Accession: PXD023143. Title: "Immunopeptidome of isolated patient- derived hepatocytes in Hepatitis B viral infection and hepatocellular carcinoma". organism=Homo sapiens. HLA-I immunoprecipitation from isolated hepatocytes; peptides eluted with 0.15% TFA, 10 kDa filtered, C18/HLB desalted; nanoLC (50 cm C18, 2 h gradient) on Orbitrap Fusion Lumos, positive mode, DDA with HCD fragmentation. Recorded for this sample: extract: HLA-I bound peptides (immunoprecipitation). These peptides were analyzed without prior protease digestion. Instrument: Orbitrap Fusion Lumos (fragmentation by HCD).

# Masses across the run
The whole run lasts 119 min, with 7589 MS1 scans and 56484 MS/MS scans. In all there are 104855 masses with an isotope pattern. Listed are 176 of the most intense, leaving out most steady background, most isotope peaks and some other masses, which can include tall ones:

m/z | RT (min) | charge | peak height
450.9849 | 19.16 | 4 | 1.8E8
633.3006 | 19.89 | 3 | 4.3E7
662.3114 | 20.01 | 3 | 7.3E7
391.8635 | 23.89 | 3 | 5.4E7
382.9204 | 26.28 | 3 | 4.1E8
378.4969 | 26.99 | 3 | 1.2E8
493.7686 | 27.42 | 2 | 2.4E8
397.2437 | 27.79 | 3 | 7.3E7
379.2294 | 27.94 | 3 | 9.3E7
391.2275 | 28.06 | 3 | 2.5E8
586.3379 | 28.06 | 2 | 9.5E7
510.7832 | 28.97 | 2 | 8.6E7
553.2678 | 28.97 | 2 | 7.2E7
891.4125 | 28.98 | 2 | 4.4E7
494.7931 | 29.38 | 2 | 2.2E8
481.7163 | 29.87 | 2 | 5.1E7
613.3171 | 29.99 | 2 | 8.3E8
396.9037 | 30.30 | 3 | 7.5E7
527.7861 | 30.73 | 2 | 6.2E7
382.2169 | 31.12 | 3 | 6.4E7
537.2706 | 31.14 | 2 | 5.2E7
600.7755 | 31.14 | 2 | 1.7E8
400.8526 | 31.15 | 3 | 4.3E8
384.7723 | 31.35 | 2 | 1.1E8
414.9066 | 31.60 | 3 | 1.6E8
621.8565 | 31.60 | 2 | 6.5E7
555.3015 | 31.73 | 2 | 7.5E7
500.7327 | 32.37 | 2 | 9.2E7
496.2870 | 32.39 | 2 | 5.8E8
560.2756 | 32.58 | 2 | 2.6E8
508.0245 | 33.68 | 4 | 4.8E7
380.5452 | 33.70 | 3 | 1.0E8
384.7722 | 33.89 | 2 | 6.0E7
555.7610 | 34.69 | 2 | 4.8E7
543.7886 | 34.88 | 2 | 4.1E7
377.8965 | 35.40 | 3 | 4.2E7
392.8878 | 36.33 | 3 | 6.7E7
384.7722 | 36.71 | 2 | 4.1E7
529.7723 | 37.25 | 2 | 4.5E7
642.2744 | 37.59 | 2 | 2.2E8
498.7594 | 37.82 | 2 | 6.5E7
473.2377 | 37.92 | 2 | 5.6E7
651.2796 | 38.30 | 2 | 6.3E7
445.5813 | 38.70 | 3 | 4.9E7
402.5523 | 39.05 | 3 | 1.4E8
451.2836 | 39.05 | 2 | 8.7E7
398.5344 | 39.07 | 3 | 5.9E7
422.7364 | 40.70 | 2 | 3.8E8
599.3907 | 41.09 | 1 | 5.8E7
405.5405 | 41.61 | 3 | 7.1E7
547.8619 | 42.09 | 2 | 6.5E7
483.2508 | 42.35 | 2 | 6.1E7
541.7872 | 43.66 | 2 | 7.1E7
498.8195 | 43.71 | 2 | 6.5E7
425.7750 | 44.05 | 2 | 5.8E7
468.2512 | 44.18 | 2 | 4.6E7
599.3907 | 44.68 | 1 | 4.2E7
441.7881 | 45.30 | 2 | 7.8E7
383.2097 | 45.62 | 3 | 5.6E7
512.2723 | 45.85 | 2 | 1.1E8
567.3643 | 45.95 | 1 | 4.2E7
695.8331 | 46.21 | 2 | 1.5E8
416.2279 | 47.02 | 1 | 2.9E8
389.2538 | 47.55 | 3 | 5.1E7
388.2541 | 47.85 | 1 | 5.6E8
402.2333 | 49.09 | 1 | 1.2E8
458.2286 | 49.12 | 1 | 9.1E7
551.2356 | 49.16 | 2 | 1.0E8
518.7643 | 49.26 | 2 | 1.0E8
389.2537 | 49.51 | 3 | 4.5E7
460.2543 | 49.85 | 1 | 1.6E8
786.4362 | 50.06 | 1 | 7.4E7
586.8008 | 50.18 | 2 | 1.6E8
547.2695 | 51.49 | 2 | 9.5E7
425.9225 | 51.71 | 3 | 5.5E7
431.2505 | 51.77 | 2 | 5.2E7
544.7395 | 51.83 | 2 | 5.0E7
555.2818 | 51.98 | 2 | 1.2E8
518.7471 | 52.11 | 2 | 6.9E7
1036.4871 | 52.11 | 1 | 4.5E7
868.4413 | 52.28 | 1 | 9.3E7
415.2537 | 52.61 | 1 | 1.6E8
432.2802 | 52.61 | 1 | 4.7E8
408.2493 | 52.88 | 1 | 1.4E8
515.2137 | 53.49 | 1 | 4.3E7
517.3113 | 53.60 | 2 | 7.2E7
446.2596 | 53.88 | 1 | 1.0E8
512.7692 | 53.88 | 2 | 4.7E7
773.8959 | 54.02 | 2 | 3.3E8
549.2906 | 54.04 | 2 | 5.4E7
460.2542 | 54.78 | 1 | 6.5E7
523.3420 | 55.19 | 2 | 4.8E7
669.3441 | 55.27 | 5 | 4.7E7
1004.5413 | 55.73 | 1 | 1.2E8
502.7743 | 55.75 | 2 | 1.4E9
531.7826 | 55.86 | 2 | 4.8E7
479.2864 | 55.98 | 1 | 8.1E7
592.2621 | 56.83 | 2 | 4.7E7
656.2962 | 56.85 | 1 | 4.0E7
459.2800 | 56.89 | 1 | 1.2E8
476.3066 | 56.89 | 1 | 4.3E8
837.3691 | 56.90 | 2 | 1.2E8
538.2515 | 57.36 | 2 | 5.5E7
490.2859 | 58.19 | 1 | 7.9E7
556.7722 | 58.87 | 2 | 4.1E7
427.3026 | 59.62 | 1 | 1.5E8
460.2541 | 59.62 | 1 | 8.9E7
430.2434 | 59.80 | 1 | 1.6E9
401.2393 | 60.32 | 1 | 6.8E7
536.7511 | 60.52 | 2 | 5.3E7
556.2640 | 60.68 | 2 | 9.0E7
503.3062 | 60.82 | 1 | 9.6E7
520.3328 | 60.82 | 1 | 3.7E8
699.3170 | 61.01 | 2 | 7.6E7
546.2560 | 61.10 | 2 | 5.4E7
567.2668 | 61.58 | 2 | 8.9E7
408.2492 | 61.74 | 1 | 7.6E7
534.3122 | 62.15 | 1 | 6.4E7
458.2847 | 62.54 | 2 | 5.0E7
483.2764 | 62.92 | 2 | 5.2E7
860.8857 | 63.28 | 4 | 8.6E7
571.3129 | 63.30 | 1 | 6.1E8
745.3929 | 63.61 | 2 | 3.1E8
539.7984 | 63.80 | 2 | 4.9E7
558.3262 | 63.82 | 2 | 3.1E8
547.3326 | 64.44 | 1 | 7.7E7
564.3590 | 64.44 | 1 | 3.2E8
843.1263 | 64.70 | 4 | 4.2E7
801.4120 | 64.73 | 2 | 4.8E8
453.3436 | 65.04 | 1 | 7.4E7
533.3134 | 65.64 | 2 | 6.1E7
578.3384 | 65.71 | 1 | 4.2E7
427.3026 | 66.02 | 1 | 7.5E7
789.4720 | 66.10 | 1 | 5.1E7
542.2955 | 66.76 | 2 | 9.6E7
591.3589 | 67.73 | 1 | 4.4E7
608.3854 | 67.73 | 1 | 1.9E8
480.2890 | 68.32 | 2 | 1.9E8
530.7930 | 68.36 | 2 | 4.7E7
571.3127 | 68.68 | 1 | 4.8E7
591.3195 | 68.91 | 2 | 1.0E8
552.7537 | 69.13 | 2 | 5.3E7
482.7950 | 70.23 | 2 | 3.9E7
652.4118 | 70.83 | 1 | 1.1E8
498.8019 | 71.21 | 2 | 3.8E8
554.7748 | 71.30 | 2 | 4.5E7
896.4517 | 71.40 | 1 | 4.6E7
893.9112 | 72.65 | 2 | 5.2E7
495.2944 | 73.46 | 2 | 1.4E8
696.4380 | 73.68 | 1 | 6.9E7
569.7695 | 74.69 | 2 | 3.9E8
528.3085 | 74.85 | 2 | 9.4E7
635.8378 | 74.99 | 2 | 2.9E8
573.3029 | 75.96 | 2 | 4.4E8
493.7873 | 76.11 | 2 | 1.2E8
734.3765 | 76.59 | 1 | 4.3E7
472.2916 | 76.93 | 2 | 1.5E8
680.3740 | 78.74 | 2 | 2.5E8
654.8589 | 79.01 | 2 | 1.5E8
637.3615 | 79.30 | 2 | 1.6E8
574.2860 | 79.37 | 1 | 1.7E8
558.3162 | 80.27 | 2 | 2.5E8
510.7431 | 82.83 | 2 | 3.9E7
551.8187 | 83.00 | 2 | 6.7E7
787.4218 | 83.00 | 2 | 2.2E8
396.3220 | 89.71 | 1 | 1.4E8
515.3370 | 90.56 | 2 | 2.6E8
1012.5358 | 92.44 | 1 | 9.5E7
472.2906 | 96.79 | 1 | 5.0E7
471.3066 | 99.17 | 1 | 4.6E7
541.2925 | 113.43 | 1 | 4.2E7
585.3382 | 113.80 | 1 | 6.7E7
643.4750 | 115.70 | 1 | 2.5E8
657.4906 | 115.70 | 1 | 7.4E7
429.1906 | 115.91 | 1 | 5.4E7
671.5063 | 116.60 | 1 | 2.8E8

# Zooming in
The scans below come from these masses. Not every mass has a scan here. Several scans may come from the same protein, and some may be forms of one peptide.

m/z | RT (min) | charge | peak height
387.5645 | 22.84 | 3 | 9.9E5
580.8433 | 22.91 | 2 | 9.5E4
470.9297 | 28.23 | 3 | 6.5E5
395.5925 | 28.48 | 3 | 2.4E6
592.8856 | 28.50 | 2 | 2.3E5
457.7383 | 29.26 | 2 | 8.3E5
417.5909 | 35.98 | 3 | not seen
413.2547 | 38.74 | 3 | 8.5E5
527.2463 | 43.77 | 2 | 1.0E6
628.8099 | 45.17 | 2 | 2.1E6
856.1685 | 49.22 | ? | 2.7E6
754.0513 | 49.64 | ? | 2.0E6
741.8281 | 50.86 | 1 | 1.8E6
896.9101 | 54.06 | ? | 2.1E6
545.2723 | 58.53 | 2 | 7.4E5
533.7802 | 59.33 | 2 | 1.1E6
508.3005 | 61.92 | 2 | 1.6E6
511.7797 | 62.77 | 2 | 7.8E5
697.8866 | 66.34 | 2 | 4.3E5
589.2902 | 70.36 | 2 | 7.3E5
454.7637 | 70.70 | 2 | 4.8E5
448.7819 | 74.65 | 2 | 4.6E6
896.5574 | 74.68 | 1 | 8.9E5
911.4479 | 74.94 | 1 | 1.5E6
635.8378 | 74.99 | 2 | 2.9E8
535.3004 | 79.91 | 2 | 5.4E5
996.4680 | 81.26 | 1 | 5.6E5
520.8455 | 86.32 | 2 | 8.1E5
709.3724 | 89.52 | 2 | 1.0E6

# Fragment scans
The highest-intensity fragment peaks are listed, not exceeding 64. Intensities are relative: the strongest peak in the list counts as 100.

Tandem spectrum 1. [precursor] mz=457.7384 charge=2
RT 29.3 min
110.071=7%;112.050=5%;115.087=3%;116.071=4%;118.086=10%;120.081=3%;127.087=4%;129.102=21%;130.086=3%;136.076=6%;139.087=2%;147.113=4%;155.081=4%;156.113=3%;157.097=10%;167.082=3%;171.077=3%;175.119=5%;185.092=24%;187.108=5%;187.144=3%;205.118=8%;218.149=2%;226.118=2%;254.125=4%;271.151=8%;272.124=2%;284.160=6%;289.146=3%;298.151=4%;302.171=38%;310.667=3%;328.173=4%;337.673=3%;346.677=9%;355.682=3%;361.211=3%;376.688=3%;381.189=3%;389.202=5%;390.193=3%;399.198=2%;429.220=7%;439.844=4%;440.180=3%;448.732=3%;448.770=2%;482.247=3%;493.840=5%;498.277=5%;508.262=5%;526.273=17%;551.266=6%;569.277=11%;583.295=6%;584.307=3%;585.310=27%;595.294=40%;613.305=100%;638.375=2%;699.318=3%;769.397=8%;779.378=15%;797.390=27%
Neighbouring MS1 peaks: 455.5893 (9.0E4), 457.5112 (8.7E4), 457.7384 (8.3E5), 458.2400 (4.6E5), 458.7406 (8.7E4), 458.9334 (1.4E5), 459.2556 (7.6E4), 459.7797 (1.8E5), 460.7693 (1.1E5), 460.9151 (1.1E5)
Fragment assignments: [(118.086, "y1+"), (127.087, "internal GP-CO"), (155.081, "internal GP"), (157.097, "internal SP-CO"), (167.082, "internal SP-H2O"), (185.092, "internal SP"), (187.108, "y2-H2O+"), (205.118, "y2+"), (254.125, "b2-NH3+"), (271.151, "b2+"), (272.124, "internal SPS"), (284.160, "y3-H2O+"), (298.151, "b6-H2O++"), (302.171, "y3+"), (328.173, "b3+"), (346.677, "b7-H2O++"), (355.682, "b7++"), (389.202, "y4+"), (390.193, "b8-H2O++"), (399.198, "b8++"), (448.732, "precursor-H2O++"), (498.277, "a5+"), (508.262, "b5-H2O+"), (526.273, "b5+"), (585.310, "a6+"), (595.294, "b6-H2O+"), (613.305, "b6+"), (769.397, "a8+"), (779.378, "b8-H2O+"), (797.390, "b8+")]
Plausible peptides: {"NRGPTSPSV": 0.99}
Source protein: E3 ubiquitin-protein ligase TRIM33 (TRIM33, Q9UPN9)

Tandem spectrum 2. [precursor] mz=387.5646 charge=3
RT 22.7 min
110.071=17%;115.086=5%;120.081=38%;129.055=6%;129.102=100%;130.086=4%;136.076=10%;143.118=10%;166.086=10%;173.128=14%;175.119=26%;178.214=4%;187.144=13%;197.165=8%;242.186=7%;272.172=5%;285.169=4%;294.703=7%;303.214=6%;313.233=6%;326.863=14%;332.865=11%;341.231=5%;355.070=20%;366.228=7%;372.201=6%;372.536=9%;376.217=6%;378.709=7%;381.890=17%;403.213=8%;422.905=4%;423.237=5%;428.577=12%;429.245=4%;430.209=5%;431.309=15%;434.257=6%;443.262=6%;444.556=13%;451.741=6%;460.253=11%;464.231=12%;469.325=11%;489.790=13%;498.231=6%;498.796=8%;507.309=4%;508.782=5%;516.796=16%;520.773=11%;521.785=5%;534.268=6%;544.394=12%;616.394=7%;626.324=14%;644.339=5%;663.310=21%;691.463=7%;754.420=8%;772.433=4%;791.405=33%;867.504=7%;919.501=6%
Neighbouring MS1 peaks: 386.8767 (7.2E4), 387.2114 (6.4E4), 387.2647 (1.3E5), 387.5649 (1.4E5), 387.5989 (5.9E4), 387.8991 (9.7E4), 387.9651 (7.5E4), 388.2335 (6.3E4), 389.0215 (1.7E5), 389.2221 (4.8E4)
Fragment assignments: [(120.081, "imm. F"), (166.086, "y1+"), (242.186, "b2+"), (381.890, "precursor-NH3+++"), (451.741, "y7-NH3++"), (460.253, "y7++"), (489.790, "b8-NH3++"), (498.231, "internal ERPD"), (516.796, "y8++"), (534.268, "y4+"), (663.310, "y5+"), (791.405, "y6+"), (919.501, "y7+")]
Plausible peptides: {"KLKKERPDF": 0.99}
Source protein: Cytochrome c oxidase subunit NDUFA4 (NDUFA4, O00483)

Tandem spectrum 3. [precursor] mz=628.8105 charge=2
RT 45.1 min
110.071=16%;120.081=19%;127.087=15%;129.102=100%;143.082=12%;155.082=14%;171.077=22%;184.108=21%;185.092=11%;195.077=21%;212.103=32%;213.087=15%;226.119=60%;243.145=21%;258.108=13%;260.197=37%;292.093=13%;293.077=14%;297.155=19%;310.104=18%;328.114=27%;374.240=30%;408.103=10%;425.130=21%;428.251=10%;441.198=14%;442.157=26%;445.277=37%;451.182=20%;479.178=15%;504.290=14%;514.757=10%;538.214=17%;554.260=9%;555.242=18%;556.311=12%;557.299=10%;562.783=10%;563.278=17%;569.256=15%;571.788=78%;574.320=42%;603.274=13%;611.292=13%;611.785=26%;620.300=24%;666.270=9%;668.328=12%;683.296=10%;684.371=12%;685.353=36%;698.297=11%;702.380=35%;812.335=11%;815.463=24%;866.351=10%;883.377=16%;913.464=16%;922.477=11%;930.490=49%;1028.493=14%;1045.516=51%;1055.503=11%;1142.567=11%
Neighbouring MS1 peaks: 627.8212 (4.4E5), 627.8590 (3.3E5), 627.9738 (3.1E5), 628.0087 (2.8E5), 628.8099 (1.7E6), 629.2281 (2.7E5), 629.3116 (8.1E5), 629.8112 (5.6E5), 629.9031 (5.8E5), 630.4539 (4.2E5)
Fragment assignments: [(184.108, "a2+"), (185.092, "internal PD-CO"), (195.077, "b2-NH3+"), (212.103, "b2+"), (213.087, "internal PD"), (243.145, "internal NK"), (258.108, "internal QE"), (260.197, "y2+"), (310.104, "b3-NH3+"), (328.114, "internal PDD"), (374.240, "y3+"), (425.130, "b4-NH3+"), (428.251, "y4-NH3+"), (441.198, "internal PDDL"), (442.157, "b4+"), (445.277, "y4+"), (538.214, "b5-NH3+"), (554.260, "b10-H2O++"), (555.242, "b5+"), (556.311, "y5-H2O+"), (562.783, "y10-H2O++"), (563.278, "y10-NH3++"), (569.256, "internal PDDLQ"), (571.788, "y10++"), (574.320, "y5+"), (620.300, "precursor-NH3++"), (666.270, "b6-NH3+"), (683.296, "b6+"), (684.371, "y6-H2O+"), (685.353, "y6-NH3+"), (698.297, "internal PDDLQE"), (702.380, "y6+"), (812.335, "b7+"), (815.463, "y7+"), (866.351, "b8-NH3+"), (883.377, "b8+"), (913.464, "y8-NH3+"), (930.490, "y8+"), (1028.493, "y9-NH3+"), (1045.516, "y9+"), (1142.567, "y10+")]
Plausible peptides: {"NPDDLQEANKL": 0.99}
Source protein: ADP-ribosylation factor-binding protein GGA3 (GGA3, Q9NZ52)

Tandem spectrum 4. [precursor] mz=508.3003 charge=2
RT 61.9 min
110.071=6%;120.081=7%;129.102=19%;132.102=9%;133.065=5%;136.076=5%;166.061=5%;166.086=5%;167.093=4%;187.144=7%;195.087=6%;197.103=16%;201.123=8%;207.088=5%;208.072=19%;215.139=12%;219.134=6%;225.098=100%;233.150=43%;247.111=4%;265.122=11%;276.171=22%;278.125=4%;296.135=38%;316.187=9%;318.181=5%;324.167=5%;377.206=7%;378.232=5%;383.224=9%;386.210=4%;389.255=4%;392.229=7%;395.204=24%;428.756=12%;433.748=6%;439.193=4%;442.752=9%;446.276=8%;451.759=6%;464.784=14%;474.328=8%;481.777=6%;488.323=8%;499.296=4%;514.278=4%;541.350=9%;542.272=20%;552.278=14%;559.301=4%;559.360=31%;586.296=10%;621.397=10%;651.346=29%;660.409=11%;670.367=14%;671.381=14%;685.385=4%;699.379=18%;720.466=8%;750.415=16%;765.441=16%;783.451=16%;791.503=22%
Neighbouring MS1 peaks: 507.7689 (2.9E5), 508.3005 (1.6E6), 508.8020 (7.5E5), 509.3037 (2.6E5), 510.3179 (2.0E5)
Fragment assignments: [(110.071, "imm. H"), (120.081, "imm. F"), (132.102, "y1+"), (197.103, "a2+"), (207.088, "b2-H2O+"), (215.139, "y2-H2O+"), (225.098, "b2+"), (233.150, "y2+"), (276.171, "internal FK"), (278.125, "b3-H2O+"), (296.135, "b3+"), (318.181, "internal AVF"), (383.224, "b7-H2O++"), (389.255, "internal FKI"), (392.229, "b7++"), (395.204, "b4+"), (433.748, "b8-H2O++"), (442.752, "b8++"), (446.276, "internal AVFK"), (464.784, "y8++"), (474.328, "y4+"), (488.323, "internal VFKI"), (499.296, "precursor-H2O++"), (514.278, "a5+"), (542.272, "b5+"), (621.397, "y5+"), (670.367, "b6+"), (720.466, "y6+"), (765.441, "b7-H2O+"), (783.451, "b7+"), (791.503, "y7+")]
Plausible peptides: {"SHAVFKITL": 0.99}
Source protein: Kinesin-like protein KIF13B (KIF13B, Q9NQT8)
Apparently also in the isolation window: SHVDLVVM(ox)V/2 at m/z 507.77, with y2+ 265.122, b3+ 324.167, b4+ 439.193, b5+ 552.278, b6+ 651.346, b7+ 750.415

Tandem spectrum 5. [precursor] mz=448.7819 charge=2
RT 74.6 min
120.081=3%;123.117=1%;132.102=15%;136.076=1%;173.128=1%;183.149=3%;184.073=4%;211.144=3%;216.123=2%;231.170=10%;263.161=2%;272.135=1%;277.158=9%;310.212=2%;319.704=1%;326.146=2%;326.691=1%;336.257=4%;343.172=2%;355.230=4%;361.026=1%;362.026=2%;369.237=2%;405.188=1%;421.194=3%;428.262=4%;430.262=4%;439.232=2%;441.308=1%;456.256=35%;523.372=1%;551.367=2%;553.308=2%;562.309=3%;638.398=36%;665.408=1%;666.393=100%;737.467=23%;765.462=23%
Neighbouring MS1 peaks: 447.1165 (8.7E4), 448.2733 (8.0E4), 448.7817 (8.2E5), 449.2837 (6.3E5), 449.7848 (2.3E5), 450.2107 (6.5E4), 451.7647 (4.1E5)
Fragment assignments: [(132.102, "y1+"), (183.149, "internal IP-CO"), (211.144, "internal IP"), (231.170, "y2+"), (272.135, "b2+"), (277.158, "b5++"), (310.212, "internal PLV"), (326.146, "b3-NH3+"), (343.172, "b3+"), (428.262, "a4+"), (439.232, "b4-NH3+"), (441.308, "y4+"), (456.256, "b4+"), (553.308, "b5+"), (638.398, "a6+"), (666.393, "b6+"), (737.467, "a7+"), (765.462, "b7+")]
Plausible peptides: {"DRAIPLVL": 0.95}
Source protein: Serine/threonine-protein phosphatase CPPED1 (CPPED1, Q9BRF8)

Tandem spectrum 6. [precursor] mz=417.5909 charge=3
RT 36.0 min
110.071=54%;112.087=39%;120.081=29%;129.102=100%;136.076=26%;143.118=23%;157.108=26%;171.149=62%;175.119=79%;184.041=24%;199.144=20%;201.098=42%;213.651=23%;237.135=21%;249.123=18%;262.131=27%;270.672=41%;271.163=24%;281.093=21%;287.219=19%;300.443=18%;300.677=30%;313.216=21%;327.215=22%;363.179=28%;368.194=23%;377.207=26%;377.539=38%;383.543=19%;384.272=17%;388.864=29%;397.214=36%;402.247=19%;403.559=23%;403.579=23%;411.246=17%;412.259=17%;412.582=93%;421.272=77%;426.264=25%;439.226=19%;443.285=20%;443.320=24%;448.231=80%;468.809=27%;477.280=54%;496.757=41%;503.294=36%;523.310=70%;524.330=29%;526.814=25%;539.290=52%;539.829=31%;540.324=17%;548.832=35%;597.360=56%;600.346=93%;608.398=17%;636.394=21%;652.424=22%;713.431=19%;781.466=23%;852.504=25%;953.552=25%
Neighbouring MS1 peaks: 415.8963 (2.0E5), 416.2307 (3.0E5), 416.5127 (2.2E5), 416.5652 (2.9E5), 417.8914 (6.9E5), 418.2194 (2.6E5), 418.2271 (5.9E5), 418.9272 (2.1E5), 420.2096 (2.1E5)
Fragment assignments: [(110.071, "imm. H"), (112.087, "imm. R-NH3"), (157.108, "y1-H2O+"), (171.149, "a2+"), (175.119, "y1+"), (199.144, "b2+"), (411.246, "y3+"), (477.280, "y8++"), (524.330, "y4+"), (526.814, "y9++"), (652.424, "y5+"), (781.466, "y6+"), (852.504, "y7+"), (953.552, "y8+")]
Plausible peptides: {"VVVTAEKIVHR": 0.99}
Source protein: Serine/threonine-protein phosphatase CPPED1 (CPPED1, Q9BRF8)
Apparently also in the isolation window: RLRNLPTINR/3 at m/z 418.26, with y3+ 402.247, y4+ 503.294, y5+ 600.346, y6+ 713.431

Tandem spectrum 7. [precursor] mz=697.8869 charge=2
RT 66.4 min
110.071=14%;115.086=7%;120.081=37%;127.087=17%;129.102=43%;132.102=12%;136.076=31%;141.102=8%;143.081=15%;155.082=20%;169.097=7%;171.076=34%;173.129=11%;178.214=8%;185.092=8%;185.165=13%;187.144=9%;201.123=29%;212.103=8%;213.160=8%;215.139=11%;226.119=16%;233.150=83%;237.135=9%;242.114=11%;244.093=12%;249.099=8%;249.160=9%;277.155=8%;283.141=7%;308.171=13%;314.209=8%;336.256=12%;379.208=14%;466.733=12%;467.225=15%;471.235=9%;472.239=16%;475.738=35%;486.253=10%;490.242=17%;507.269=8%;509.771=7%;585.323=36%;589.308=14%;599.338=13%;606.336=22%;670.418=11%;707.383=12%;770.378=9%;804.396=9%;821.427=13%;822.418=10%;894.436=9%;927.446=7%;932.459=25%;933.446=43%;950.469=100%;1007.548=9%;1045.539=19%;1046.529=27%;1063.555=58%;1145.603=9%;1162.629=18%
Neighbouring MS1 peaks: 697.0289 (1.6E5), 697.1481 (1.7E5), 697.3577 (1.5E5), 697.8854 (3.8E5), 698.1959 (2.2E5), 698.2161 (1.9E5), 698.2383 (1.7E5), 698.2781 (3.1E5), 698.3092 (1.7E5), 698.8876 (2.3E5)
Fragment assignments: [(110.071, "imm. H"), (132.102, "y1+"), (173.129, "internal VT-CO"), (185.165, "internal IV-CO"), (201.123, "internal VT"), (213.160, "internal IV"), (215.139, "y2-H2O+"), (233.150, "y2+"), (244.093, "internal NE"), (249.099, "b2-NH3+"), (314.209, "y3-H2O+"), (379.208, "b3+"), (466.733, "b8-H2O++"), (467.225, "b8-NH3++"), (475.738, "b8++"), (490.242, "b4-NH3+"), (507.269, "b4+"), (589.308, "b5-NH3+"), (606.336, "b5+"), (707.383, "b6+"), (804.396, "b7-NH3+"), (821.427, "b7+"), (932.459, "b8-H2O+"), (933.446, "b8-NH3+"), (950.469, "b8+"), (1045.539, "b9-H2O+"), (1046.529, "b9-NH3+"), (1063.555, "b9+"), (1145.603, "b10-NH3+"), (1162.629, "b10+")]
Plausible peptides: {"QHIQVTNEIVTL": 0.99}
Source protein: Angiopoietin-1 receptor (TEK, Q02763)

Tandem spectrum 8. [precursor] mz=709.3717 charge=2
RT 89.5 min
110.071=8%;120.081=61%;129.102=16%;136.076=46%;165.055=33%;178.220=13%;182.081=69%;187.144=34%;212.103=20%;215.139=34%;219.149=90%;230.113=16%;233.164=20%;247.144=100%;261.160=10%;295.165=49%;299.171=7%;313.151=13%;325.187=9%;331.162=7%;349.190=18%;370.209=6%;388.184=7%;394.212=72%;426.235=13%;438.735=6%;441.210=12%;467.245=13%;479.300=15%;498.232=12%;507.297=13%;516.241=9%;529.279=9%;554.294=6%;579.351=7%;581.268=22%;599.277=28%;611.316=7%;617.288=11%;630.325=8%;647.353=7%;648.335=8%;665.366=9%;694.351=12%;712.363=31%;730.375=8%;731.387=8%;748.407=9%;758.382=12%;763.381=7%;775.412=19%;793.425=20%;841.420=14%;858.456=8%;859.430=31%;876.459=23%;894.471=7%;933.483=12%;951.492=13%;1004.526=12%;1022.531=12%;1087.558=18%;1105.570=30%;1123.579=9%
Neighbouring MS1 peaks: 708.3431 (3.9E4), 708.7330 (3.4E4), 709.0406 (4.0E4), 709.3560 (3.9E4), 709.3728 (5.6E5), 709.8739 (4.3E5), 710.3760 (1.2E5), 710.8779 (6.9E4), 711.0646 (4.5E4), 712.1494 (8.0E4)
Fragment assignments: [(120.081, "imm. F"), (136.076, "imm. Y"), (182.081, "y1+"), (187.144, "internal TL-CO"), (212.103, "internal TGA-H2O"), (215.139, "internal TL"), (219.149, "a2+"), (230.113, "internal TGA"), (233.164, "internal FI-CO"), (247.144, "b2+"), (261.160, "internal FI"), (295.165, "y2+"), (331.162, "internal TGAT"), (394.212, "b3+"), (467.245, "y4+"), (479.300, "a4+"), (507.297, "b4+"), (647.353, "b6-H2O+"), (665.366, "b6+"), (775.412, "b8-H2O+"), (793.425, "b8+"), (876.459, "b9-H2O+"), (894.471, "b9+"), (933.483, "b10-H2O+"), (951.492, "b10+"), (1004.526, "b11-H2O+"), (1022.531, "b11+"), (1105.570, "b12-H2O+"), (1123.579, "b12+")]
Plausible peptides: {"FVFIGTGATGATLY": 0.99}
Source protein: Cytochrome c oxidase subunit NDUFA4 (NDUFA4, O00483)

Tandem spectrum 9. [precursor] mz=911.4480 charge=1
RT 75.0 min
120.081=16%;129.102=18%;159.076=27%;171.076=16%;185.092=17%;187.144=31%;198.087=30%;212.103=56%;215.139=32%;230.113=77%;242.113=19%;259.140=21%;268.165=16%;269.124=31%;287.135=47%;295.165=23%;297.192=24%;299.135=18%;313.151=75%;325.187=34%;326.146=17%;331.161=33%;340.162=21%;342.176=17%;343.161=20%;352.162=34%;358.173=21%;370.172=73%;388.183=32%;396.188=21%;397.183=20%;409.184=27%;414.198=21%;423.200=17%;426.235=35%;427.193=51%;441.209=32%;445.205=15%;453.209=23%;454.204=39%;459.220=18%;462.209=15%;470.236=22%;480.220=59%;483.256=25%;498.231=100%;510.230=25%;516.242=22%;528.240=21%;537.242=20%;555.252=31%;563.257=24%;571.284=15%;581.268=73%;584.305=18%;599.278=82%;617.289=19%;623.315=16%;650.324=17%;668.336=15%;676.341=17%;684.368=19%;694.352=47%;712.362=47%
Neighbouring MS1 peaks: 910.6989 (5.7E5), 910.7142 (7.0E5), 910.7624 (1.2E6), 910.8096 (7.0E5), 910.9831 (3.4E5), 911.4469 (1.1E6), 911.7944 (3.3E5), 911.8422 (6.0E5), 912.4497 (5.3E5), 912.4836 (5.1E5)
Compared with scan 8, the neutral mass is about 506.29 Da lighter. Shared peaks include scan 8's y2+. Shifted by that mass: scan 8's b6+ to 159.076 (b2+ here), b8+ to 287.135 (b4+ here), b9+ to 388.183 (b5+ here), b10+ to 445.205 (b6+ here), b11+ to 516.242 (b7+ here).
Fragment assignments: [(159.076, "b2+"), (212.103, "internal TGA-H2O"), (230.113, "internal TGA"), (259.140, "a4+"), (287.135, "b4+"), (295.165, "y2+"), (331.161, "internal TGAT"), (370.172, "b5-H2O+"), (388.183, "b5+"), (427.193, "b6-H2O+"), (445.205, "b6+"), (498.231, "b7-H2O+"), (516.242, "b7+"), (599.278, "b8-H2O+"), (617.289, "b8+"), (712.362, "b9-H2O+")]
Plausible peptides: {"GTGATGATLY": 0.95}
Source protein: Cytochrome c oxidase subunit NDUFA4 (NDUFA4, O00483)

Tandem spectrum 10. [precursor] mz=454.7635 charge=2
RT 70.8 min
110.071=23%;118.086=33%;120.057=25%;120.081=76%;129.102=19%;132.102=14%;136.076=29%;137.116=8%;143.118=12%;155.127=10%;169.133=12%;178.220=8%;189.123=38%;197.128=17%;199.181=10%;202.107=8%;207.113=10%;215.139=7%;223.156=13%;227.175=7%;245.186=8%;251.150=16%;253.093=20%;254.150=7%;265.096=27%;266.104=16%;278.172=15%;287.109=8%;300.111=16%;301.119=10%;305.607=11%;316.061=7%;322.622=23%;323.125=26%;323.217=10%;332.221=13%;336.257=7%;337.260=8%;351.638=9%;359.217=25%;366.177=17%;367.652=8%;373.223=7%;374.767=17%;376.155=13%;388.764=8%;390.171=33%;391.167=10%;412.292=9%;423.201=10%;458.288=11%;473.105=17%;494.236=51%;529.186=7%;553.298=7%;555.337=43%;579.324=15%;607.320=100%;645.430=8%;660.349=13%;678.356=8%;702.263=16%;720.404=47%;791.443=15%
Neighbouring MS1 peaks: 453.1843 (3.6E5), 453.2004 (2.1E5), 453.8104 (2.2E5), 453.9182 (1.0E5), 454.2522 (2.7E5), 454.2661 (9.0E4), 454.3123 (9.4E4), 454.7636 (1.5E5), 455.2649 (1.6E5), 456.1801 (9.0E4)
Fragment assignments: [(110.071, "imm. H"), (118.086, "y1+"), (189.123, "y2+"), (253.093, "b2+"), (366.177, "b3+"), (423.201, "b4+"), (494.236, "b5+"), (579.324, "a6+"), (607.320, "b6+"), (720.404, "b7+"), (791.443, "b8+")]
Plausible peptides: {"DHIGALLAV": 0.99}
Source protein: Exocyst complex component 3 (EXOC3, O60645)

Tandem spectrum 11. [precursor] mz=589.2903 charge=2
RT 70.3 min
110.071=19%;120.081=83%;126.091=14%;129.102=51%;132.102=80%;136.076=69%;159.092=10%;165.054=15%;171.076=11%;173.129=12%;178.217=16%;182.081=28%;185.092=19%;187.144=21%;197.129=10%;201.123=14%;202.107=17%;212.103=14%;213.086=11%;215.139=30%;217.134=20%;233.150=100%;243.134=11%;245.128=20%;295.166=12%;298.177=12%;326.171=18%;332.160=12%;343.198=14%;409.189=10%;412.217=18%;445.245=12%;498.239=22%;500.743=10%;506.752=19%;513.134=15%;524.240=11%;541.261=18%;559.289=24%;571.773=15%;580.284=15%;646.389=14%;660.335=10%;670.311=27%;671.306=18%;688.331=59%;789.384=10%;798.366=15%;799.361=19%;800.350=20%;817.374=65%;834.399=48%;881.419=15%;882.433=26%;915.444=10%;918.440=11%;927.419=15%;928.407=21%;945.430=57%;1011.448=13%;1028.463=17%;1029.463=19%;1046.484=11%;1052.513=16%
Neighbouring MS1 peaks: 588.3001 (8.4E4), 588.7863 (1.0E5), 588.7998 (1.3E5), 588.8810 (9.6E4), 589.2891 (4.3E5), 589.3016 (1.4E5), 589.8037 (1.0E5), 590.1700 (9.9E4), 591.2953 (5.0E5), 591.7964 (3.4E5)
Fragment assignments: [(120.081, "imm. F"), (132.102, "y1+"), (173.129, "internal SL-CO"), (185.092, "internal PS"), (201.123, "internal SL"), (215.139, "y2-H2O+"), (217.134, "a2+"), (233.150, "y2+"), (245.128, "b2+"), (298.177, "internal PSL"), (332.160, "b3+"), (343.198, "y3-H2O+"), (412.217, "internal PSLN"), (445.245, "b4+"), (541.261, "internal PSLNE"), (559.289, "b5+"), (580.284, "precursor-H2O++"), (660.335, "a6+"), (671.306, "b6-NH3+"), (688.331, "b6+"), (789.384, "a7+"), (799.361, "b7-H2O+"), (800.350, "b7-NH3+"), (817.374, "b7+"), (915.444, "y8-H2O+"), (927.419, "b8-H2O+"), (928.407, "b8-NH3+"), (945.430, "b8+"), (1028.463, "b9-H2O+"), (1029.463, "b9-H2O+ M+1"), (1046.484, "b9+")]
Plausible peptides: {"FPSLNEEQTL": 0.90, "PFSLNEEQTL": 0.05}
The peaks leave doubt about the order of one residue pair.
Source protein: Protein C-ets-2 (ETS2, P15036)

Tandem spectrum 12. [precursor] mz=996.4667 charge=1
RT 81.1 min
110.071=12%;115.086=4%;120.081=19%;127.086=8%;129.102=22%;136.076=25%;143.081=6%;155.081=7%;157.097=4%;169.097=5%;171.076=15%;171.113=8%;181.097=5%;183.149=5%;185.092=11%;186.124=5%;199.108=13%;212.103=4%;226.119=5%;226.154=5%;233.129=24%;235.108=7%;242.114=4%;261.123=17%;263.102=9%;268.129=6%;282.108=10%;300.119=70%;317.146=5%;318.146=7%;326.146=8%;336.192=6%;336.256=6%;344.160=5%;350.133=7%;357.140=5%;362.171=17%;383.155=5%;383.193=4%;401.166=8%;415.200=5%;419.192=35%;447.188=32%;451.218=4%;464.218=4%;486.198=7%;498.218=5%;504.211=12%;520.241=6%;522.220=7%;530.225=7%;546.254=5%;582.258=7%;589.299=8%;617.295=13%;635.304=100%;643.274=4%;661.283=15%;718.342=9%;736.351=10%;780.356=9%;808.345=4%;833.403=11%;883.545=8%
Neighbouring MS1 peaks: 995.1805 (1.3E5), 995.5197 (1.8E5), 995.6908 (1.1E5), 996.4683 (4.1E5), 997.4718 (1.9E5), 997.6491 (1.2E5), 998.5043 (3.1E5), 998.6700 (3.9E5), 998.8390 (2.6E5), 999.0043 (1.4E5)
Fragment assignments: [(120.081, "imm. F"), (136.076, "imm. Y"), (171.113, "y2-H2O+"), (233.129, "a2+"), (261.123, "b2+"), (282.108, "internal PSD-H2O"), (300.119, "internal PSD"), (336.192, "y3+"), (350.133, "internal SDF"), (362.171, "b3+"), (383.193, "internal PTPS"), (401.166, "internal TPSD"), (447.188, "internal PSDF"), (451.218, "y4+"), (498.218, "internal PTPSD"), (504.211, "internal PSDFG"), (520.241, "y5-H2O+"), (546.254, "b5+"), (617.295, "y6-H2O+"), (635.304, "y6+"), (643.274, "b6-H2O+"), (661.283, "b6+"), (718.342, "y7-H2O+"), (736.351, "y7+"), (780.356, "a7+"), (808.345, "b7+"), (833.403, "y8+")]
Plausible peptides: {"YPTPSDFGL": 0.99}
Source protein: Immediate early response gene 5-like protein (IER5L, Q5T953)

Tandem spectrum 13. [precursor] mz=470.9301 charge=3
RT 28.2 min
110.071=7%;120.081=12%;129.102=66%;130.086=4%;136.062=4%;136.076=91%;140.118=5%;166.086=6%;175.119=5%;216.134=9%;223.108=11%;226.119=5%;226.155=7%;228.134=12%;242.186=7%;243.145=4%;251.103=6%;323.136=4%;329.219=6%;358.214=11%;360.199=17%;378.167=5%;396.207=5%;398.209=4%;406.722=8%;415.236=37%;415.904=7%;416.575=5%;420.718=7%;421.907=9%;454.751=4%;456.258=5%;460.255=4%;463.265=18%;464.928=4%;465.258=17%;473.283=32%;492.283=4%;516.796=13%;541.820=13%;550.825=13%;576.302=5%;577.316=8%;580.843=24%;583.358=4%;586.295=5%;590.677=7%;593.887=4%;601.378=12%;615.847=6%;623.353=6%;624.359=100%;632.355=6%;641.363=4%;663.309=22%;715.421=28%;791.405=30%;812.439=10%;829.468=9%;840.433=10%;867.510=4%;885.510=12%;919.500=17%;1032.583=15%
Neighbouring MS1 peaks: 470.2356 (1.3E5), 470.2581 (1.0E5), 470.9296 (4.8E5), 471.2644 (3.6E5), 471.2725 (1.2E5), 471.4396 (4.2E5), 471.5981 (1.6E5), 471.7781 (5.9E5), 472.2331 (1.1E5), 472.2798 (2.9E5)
Compared with scan 2, the neutral mass is about 250.10 Da heavier. The peaks in common include that scan's y1+, y5+, y6+, y7+, y7++ and y8++. Moved by the same mass: that scan's b2+ to 492.283 (b4+ here).
Fragment assignments: [(120.081, "imm. F"), (136.076, "imm. Y"), (166.086, "y1+"), (216.134, "internal SK"), (223.108, "a2+"), (242.186, "internal KL"), (251.103, "b2+"), (329.219, "internal SKL"), (378.167, "y3+"), (396.207, "y6++"), (416.575, "y10+++"), (460.255, "y7++"), (464.928, "precursor-H2O+++"), (465.258, "precursor-NH3+++"), (492.283, "b4+"), (516.796, "y8++"), (580.843, "y9++"), (615.847, "y10-NH3++"), (623.353, "b10++"), (624.359, "y10++"), (663.309, "y5+"), (791.405, "y6+"), (919.500, "y7+"), (1032.583, "y8+")]
Plausible peptides: {"YSKLKKERPDF": 0.99}
Source protein: Cytochrome c oxidase subunit NDUFA4 (NDUFA4, O00483)

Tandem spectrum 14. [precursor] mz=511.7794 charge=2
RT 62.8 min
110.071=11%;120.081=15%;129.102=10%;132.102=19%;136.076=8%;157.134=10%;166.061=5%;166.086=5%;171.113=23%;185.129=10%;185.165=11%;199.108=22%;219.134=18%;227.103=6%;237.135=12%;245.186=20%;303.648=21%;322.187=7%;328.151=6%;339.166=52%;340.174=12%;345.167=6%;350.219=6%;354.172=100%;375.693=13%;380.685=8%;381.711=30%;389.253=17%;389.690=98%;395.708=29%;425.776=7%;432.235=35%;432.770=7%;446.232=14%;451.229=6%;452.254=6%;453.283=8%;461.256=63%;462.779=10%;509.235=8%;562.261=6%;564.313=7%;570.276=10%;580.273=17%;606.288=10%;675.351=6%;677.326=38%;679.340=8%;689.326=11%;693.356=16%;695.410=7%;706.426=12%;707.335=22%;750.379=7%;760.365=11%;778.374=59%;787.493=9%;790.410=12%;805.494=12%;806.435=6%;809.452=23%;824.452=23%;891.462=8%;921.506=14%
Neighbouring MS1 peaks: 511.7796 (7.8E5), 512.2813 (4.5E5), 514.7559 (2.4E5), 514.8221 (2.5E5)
Fragment assignments: [(110.071, "imm. H"), (132.102, "y1+"), (157.134, "internal AI-CO"), (171.113, "a2+"), (185.129, "internal AI"), (199.108, "b2+"), (227.103, "internal PE"), (245.186, "y2+"), (322.187, "internal LHA"), (328.151, "b3+"), (345.167, "b6-H2O++"), (354.172, "b6++"), (380.685, "b7-H2O++"), (389.690, "b7++"), (446.232, "b8++"), (451.229, "internal ELHA"), (452.254, "y8-H2O++"), (453.283, "y4+"), (461.256, "y8++"), (509.235, "internal EELH"), (570.276, "b5+"), (606.288, "internal PEELH"), (677.326, "internal PEELHA"), (679.340, "a6+"), (689.326, "b6-H2O+"), (695.410, "y6+"), (707.335, "b6+"), (750.379, "a7+"), (760.365, "b7-H2O+"), (778.374, "b7+"), (806.435, "y7-H2O+"), (824.452, "y7+"), (891.462, "b8+"), (921.506, "y8+")]
Plausible peptides: {"TPEELHAIL": 0.99}
Source protein: Protein C-ets-2 (ETS2, P15036)

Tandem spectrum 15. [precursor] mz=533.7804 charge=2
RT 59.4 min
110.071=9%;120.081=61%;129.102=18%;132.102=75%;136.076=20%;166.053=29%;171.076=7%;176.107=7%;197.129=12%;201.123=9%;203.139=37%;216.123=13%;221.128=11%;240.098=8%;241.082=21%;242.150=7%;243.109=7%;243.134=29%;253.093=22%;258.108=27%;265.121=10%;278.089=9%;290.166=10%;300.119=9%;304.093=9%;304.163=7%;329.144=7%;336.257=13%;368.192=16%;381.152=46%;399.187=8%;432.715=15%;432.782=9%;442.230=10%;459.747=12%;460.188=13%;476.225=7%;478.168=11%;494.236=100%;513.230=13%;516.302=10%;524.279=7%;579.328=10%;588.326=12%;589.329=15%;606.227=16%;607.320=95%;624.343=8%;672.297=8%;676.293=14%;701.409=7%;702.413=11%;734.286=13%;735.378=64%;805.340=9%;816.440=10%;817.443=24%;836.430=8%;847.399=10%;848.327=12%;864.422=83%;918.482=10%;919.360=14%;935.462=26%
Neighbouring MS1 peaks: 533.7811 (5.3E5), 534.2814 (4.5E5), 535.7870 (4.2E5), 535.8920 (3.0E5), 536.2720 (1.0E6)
Fragment assignments: [(110.071, "imm. H"), (132.102, "y1+"), (203.139, "y2+"), (240.098, "internal QE-H2O"), (242.150, "internal QL"), (253.093, "b2+"), (258.108, "internal QE"), (304.163, "b5++"), (329.144, "internal QEA"), (368.192, "b6++"), (381.152, "b3+"), (432.715, "b7++"), (442.230, "y4-H2O+"), (476.225, "b4-H2O+"), (494.236, "b4+"), (579.328, "a5+"), (607.320, "b5+"), (735.378, "b6+"), (836.430, "a7+"), (847.399, "b7-NH3+"), (864.422, "b7+"), (935.462, "b8+")]
Plausible peptides: {"DHQLIQEAL": 0.99}
Source protein: Alpha-actinin-1 (ACTN1, P12814) (or a close relative)

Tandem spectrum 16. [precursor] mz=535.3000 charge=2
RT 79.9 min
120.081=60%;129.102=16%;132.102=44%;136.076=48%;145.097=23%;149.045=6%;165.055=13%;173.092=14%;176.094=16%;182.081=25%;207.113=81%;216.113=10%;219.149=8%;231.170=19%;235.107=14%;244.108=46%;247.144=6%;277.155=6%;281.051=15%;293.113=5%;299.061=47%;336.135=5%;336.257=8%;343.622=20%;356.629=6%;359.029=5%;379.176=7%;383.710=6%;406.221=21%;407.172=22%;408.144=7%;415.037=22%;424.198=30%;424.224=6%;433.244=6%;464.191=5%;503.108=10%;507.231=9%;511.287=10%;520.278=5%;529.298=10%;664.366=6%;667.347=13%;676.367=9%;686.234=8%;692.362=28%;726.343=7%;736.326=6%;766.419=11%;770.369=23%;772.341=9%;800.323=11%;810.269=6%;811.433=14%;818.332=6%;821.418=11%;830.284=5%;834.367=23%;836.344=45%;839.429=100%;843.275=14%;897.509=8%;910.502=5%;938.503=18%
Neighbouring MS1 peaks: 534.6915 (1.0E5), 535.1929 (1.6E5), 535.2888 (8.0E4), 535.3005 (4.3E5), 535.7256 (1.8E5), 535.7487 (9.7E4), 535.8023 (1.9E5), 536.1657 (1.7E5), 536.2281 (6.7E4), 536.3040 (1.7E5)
Fragment assignments: [(120.081, "imm. F"), (132.102, "y1+"), (136.076, "imm. Y"), (145.097, "a2+"), (173.092, "b2+"), (231.170, "y2+"), (424.224, "internal LYF"), (511.287, "b5-H2O+"), (520.278, "internal DKLY"), (529.298, "b5+"), (664.366, "a6+"), (692.362, "b6+"), (811.433, "a7+"), (821.418, "b7-H2O+"), (839.429, "b7+"), (897.509, "y7+"), (910.502, "a8+"), (938.503, "b8+")]
Plausible peptides: {"TADKLYFVL": 0.99}
Source protein: Serine/threonine-protein kinase Sgk1 (SGK1, O00141)

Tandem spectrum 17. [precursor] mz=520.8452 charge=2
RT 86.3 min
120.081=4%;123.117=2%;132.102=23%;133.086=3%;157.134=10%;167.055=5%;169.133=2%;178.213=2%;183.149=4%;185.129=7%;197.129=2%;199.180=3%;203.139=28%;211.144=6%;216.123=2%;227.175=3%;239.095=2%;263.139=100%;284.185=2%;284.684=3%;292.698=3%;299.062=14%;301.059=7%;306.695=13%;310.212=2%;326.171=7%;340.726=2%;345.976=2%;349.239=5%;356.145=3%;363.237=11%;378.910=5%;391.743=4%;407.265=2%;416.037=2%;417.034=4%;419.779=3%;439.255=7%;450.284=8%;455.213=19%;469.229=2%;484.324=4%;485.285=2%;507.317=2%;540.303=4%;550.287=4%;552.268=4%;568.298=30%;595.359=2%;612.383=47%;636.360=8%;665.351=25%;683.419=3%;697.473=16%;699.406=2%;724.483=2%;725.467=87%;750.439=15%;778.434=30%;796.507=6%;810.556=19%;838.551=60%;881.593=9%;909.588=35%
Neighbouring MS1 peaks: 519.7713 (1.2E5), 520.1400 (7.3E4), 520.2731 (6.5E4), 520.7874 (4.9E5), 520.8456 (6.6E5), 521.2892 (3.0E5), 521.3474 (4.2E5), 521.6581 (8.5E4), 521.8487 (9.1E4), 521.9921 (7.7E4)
Fragment assignments: [(132.102, "y1+"), (185.129, "y2-H2O+"), (199.180, "internal LL-CO"), (203.139, "y2+"), (227.175, "internal LL"), (306.695, "b5++"), (363.237, "b6++"), (419.779, "b7++"), (484.324, "b4+"), (595.359, "b5-NH3+"), (612.383, "b5+"), (697.473, "a6+"), (725.467, "b6+"), (810.556, "a7+"), (838.551, "b7+"), (881.593, "a8+"), (909.588, "b8+")]
Plausible peptides: {"TRLLQILAI": 0.90}
Source protein: Probable E3 ubiquitin-protein ligase HERC1 (HERC1, Q15751)

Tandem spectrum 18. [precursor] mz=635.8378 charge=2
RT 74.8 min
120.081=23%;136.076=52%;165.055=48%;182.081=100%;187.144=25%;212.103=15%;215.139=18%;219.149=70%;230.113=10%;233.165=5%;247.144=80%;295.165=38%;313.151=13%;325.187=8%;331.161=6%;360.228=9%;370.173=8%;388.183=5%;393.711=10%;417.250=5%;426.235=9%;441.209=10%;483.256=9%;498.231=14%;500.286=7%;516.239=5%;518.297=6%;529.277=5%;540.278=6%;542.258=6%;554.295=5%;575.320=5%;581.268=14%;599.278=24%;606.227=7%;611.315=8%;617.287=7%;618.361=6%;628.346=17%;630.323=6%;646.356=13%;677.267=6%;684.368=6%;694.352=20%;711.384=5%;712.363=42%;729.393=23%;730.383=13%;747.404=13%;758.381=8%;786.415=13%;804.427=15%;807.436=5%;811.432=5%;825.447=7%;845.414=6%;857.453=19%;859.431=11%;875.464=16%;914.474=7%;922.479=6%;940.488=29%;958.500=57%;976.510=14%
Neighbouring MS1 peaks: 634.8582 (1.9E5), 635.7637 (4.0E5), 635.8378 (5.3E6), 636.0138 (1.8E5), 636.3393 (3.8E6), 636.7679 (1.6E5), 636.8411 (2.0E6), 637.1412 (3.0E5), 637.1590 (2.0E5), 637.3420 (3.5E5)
Relative to scan 8, this peptide measures about 147.07 Da lighter. The peaks in common include scan 8's y1+ and y2+. Shifted by that mass: that scan's b3+ to 247.144 (b2+ here), b4+ to 360.228 (b3+ here), b6+ to 518.297 (b5+ here), b8+ to 646.356 (b7+ here), b9+ to 747.404 (b8+ here).
Fragment assignments: [(120.081, "imm. F"), (136.076, "imm. Y"), (182.081, "y1+"), (187.144, "internal TL-CO"), (212.103, "internal TGA-H2O"), (215.139, "internal TL"), (219.149, "a2+"), (230.113, "internal TGA"), (247.144, "b2+"), (295.165, "y2+"), (331.161, "internal TGAT"), (360.228, "b3+"), (417.250, "b4+"), (500.286, "b5-H2O+"), (518.297, "b5+"), (575.320, "b6+"), (618.361, "a7+"), (628.346, "b7-H2O+"), (646.356, "b7+"), (729.393, "b8-H2O+"), (747.404, "b8+"), (786.415, "b9-H2O+"), (804.427, "b9+"), (857.453, "b10-H2O+"), (875.464, "b10+"), (958.500, "b11-H2O+"), (976.510, "b11+")]
Plausible peptides: {"VFIGTGATGATLY": 0.99}
Source protein: Cytochrome c oxidase subunit NDUFA4 (NDUFA4, O00483)

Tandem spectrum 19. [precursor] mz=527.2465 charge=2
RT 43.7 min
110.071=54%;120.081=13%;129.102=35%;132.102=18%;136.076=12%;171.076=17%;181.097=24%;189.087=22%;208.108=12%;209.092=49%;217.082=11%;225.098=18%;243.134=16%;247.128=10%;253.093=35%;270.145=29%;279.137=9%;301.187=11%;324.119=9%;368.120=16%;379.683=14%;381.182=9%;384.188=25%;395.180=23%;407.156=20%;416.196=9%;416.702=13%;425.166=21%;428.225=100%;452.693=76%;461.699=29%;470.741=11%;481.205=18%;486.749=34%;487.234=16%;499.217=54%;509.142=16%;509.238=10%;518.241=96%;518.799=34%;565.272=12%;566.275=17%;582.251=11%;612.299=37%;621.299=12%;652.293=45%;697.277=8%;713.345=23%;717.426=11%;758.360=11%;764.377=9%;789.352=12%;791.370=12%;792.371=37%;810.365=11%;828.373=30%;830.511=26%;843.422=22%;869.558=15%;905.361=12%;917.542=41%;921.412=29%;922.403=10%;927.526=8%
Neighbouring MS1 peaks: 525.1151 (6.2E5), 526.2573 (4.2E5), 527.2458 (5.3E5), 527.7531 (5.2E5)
Fragment assignments: [(110.071, "imm. H"), (132.102, "y1+"), (189.087, "internal DT-CO"), (208.108, "b2-H2O+"), (209.092, "b2-NH3+"), (217.082, "internal DT"), (225.098, "internal DH-CO"), (247.128, "y2+"), (253.093, "internal DH"), (324.119, "b3-NH3+"), (368.120, "internal DHD"), (384.188, "y3+"), (395.180, "b7-H2O++"), (425.166, "b4-NH3+"), (452.693, "b8-H2O++"), (461.699, "b8++"), (481.205, "y4-H2O+"), (499.217, "y4+"), (518.241, "precursor-H2O++"), (612.299, "y5+"), (652.293, "b6-H2O+"), (713.345, "y6+"), (789.352, "b7-H2O+"), (810.365, "y7-H2O+"), (828.373, "y7+"), (905.361, "b8-NH3+")]
Plausible peptides: {"QPDTIDHDL": 0.99}
Source protein: Complement factor D (CFD, P00746)

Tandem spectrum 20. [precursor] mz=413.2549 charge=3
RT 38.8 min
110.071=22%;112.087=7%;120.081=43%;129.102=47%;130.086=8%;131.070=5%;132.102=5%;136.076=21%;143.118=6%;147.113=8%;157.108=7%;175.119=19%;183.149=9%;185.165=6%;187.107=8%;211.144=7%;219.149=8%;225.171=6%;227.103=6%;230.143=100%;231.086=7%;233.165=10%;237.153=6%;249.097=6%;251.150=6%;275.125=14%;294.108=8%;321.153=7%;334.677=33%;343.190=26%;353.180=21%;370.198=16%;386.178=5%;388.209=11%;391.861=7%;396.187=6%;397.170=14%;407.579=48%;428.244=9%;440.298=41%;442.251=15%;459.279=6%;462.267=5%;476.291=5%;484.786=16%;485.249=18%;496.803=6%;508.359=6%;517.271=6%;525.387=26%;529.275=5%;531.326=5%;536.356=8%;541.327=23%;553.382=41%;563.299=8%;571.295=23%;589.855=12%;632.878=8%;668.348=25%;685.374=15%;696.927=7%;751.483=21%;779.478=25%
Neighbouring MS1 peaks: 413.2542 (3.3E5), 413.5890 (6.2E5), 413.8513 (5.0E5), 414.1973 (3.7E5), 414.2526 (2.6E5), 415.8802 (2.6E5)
Fragment assignments: [(112.087, "imm. R-NH3"), (157.108, "y1-H2O+"), (175.119, "y1+"), (183.149, "internal LP-CO"), (211.144, "internal LP"), (227.103, "internal PE"), (230.143, "y4++"), (334.677, "y6-NH3++"), (343.190, "y6++"), (407.579, "precursor-NH3+++"), (428.244, "y8++"), (440.298, "b4+"), (442.251, "y4-NH3+"), (459.279, "y4+"), (484.786, "y9++"), (496.803, "b9++"), (525.387, "a5+"), (536.356, "b5-NH3+"), (541.327, "y10++"), (553.382, "b5+"), (571.295, "y5-NH3+"), (668.348, "y6-NH3+"), (685.374, "y6+"), (751.483, "a7+"), (779.478, "b7+")]
Plausible peptides: {"RLIGLPEGRAR": 0.99}
Source protein: Probable E3 ubiquitin-protein ligase HERC1 (HERC1, Q15751)

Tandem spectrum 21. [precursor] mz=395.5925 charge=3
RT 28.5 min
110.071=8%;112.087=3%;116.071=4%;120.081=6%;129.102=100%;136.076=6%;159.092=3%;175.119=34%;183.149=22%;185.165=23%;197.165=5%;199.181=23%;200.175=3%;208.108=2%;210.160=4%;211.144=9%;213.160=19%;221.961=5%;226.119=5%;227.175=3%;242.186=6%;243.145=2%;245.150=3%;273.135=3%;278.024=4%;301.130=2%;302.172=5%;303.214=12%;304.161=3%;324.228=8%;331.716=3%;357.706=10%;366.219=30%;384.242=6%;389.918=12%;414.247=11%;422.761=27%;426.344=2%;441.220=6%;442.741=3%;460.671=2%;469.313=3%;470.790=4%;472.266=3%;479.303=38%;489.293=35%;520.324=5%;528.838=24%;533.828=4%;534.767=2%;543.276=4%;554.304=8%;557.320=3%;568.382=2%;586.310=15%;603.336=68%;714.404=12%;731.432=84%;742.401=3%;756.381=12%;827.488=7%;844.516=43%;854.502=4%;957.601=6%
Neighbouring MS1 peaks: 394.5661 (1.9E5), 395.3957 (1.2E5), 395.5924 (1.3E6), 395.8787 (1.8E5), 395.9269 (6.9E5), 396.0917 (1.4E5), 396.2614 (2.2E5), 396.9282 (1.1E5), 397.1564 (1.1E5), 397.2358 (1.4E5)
Fragment assignments: [(112.087, "imm. R-NH3"), (159.092, "imm. W"), (175.119, "y1+"), (185.165, "internal VL-CO"), (199.181, "internal LI-CO"), (200.175, "a2+"), (210.160, "b2-H2O+"), (211.144, "b2-NH3+"), (213.160, "internal VL"), (227.175, "internal LI"), (242.186, "internal IK"), (243.145, "internal KN"), (245.150, "y3++"), (273.135, "internal NW-CO"), (301.130, "internal NW"), (302.172, "y4++"), (303.214, "y2+"), (324.228, "b3-NH3+"), (357.706, "y5-NH3++"), (366.219, "y5++"), (389.918, "precursor-NH3+++"), (414.247, "y6-NH3++"), (422.761, "y6++"), (469.313, "internal LIKN"), (470.790, "y7-NH3++"), (472.266, "y3-NH3+"), (479.303, "y7++"), (489.293, "y3+"), (520.324, "y8-NH3++"), (528.838, "y8++"), (557.320, "internal KNWK"), (586.310, "y4-NH3+"), (603.336, "y4+"), (714.404, "y5-NH3+"), (731.432, "y5+"), (827.488, "y6-NH3+"), (844.516, "y6+"), (957.601, "y7+")]
Plausible peptides: {"KVLIKNWKR": 0.99}
Source protein: Transcription elongation factor A protein 3 (TCEA3, O75764)

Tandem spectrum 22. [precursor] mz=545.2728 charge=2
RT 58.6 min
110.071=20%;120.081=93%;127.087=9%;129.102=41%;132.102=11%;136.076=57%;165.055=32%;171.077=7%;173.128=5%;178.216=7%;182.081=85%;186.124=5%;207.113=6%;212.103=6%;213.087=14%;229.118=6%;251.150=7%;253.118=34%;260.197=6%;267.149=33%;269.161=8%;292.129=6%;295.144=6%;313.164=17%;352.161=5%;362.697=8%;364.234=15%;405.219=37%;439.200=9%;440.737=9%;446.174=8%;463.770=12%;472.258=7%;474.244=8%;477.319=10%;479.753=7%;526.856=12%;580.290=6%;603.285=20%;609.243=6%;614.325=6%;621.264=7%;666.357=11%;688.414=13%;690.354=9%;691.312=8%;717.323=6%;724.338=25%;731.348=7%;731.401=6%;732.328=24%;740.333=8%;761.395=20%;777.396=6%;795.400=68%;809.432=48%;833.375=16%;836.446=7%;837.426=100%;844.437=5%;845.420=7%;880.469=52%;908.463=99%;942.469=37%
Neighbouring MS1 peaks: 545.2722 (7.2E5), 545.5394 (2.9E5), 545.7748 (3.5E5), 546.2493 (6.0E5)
Fragment assignments: [(120.081, "imm. F"), (136.076, "imm. Y"), (182.081, "y1+"), (253.118, "y2+"), (267.149, "a2+"), (295.144, "b2+"), (580.290, "b4+"), (666.357, "y6+"), (724.338, "b6+"), (777.396, "y7-H2O+"), (795.400, "y7+"), (809.432, "a7+"), (837.426, "b7+"), (880.469, "a8+"), (908.463, "b8+"), (942.469, "y8+")]
Plausible peptides: {"FFERSGLAY": 0.99}
Source protein: Leupaxin (LPXN, O60711)

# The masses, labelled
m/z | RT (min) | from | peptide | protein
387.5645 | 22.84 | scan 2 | KLKKERPDF | NDUFA4
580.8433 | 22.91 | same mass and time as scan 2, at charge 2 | KLKKERPDF | NDUFA4
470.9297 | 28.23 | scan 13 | YSKLKKERPDF | NDUFA4
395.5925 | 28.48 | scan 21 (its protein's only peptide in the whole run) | KVLIKNWKR | TCEA3 (rests on one peptide)
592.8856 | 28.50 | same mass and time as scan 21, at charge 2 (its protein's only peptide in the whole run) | KVLIKNWKR | TCEA3 (rests on one peptide)
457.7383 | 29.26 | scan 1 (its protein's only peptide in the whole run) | NRGPTSPSV | TRIM33 (rests on one peptide)
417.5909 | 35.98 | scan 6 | VVVTAEKIVHR | CPPED1
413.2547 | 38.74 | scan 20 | RLIGLPEGRAR | HERC1
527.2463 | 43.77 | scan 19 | QPDTIDHDL | CFD
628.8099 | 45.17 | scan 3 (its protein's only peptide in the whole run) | NPDDLQEANKL | GGA3 (rests on one peptide)
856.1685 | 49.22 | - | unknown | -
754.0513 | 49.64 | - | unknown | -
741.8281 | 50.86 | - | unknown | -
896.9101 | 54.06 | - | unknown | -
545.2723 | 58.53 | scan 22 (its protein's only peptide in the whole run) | FFERSGLAY | LPXN (rests on one peptide)
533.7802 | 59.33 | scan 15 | DHQLIQEAL | ACTN1 (or a close relative)
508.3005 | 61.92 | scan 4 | SHAVFKITL | KIF13B
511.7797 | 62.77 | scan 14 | TPEELHAIL | ETS2
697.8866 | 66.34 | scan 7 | QHIQVTNEIVTL | TEK
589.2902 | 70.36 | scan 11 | FPSLNEEQTL | ETS2
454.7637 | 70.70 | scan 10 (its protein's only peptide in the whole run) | DHIGALLAV | EXOC3 (rests on one peptide)
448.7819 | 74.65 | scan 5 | DRAIPLVL | CPPED1
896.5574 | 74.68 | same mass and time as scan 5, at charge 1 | DRAIPLVL | CPPED1
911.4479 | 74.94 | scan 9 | GTGATGATLY | NDUFA4
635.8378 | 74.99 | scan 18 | VFIGTGATGATLY | NDUFA4
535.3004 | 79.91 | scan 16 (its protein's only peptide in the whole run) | TADKLYFVL | SGK1 (rests on one peptide)
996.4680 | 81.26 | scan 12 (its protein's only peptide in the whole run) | YPTPSDFGL | IER5L (rests on one peptide)
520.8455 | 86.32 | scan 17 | TRLLQILAI | HERC1
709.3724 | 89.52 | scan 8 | FVFIGTGATGATLY | NDUFA4

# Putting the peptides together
- Scans 2, 8, 9, 13 and 18: 5 peptides of Cytochrome c oxidase subunit NDUFA4 (NDUFA4, O00483). These scans cover residues 19-32 and 71-81 of its 81 residues.
- Scans 5 and 6: 2 peptides of Serine/threonine-protein phosphatase CPPED1 (CPPED1, Q9BRF8). These scans cover residues 116-123 and 281-291 of its 314 residues.
- Scans 11 and 14: 2 peptides of Protein C-ets-2 (ETS2, P15036). These scans cover residues 40-49 and 453-461 of its 469 residues.
- Scans 17 and 20: 2 peptides of Probable E3 ubiquitin-protein ligase HERC1 (HERC1, Q15751). These scans cover residues 1816-1824 and 4267-4277 of its 4861 residues.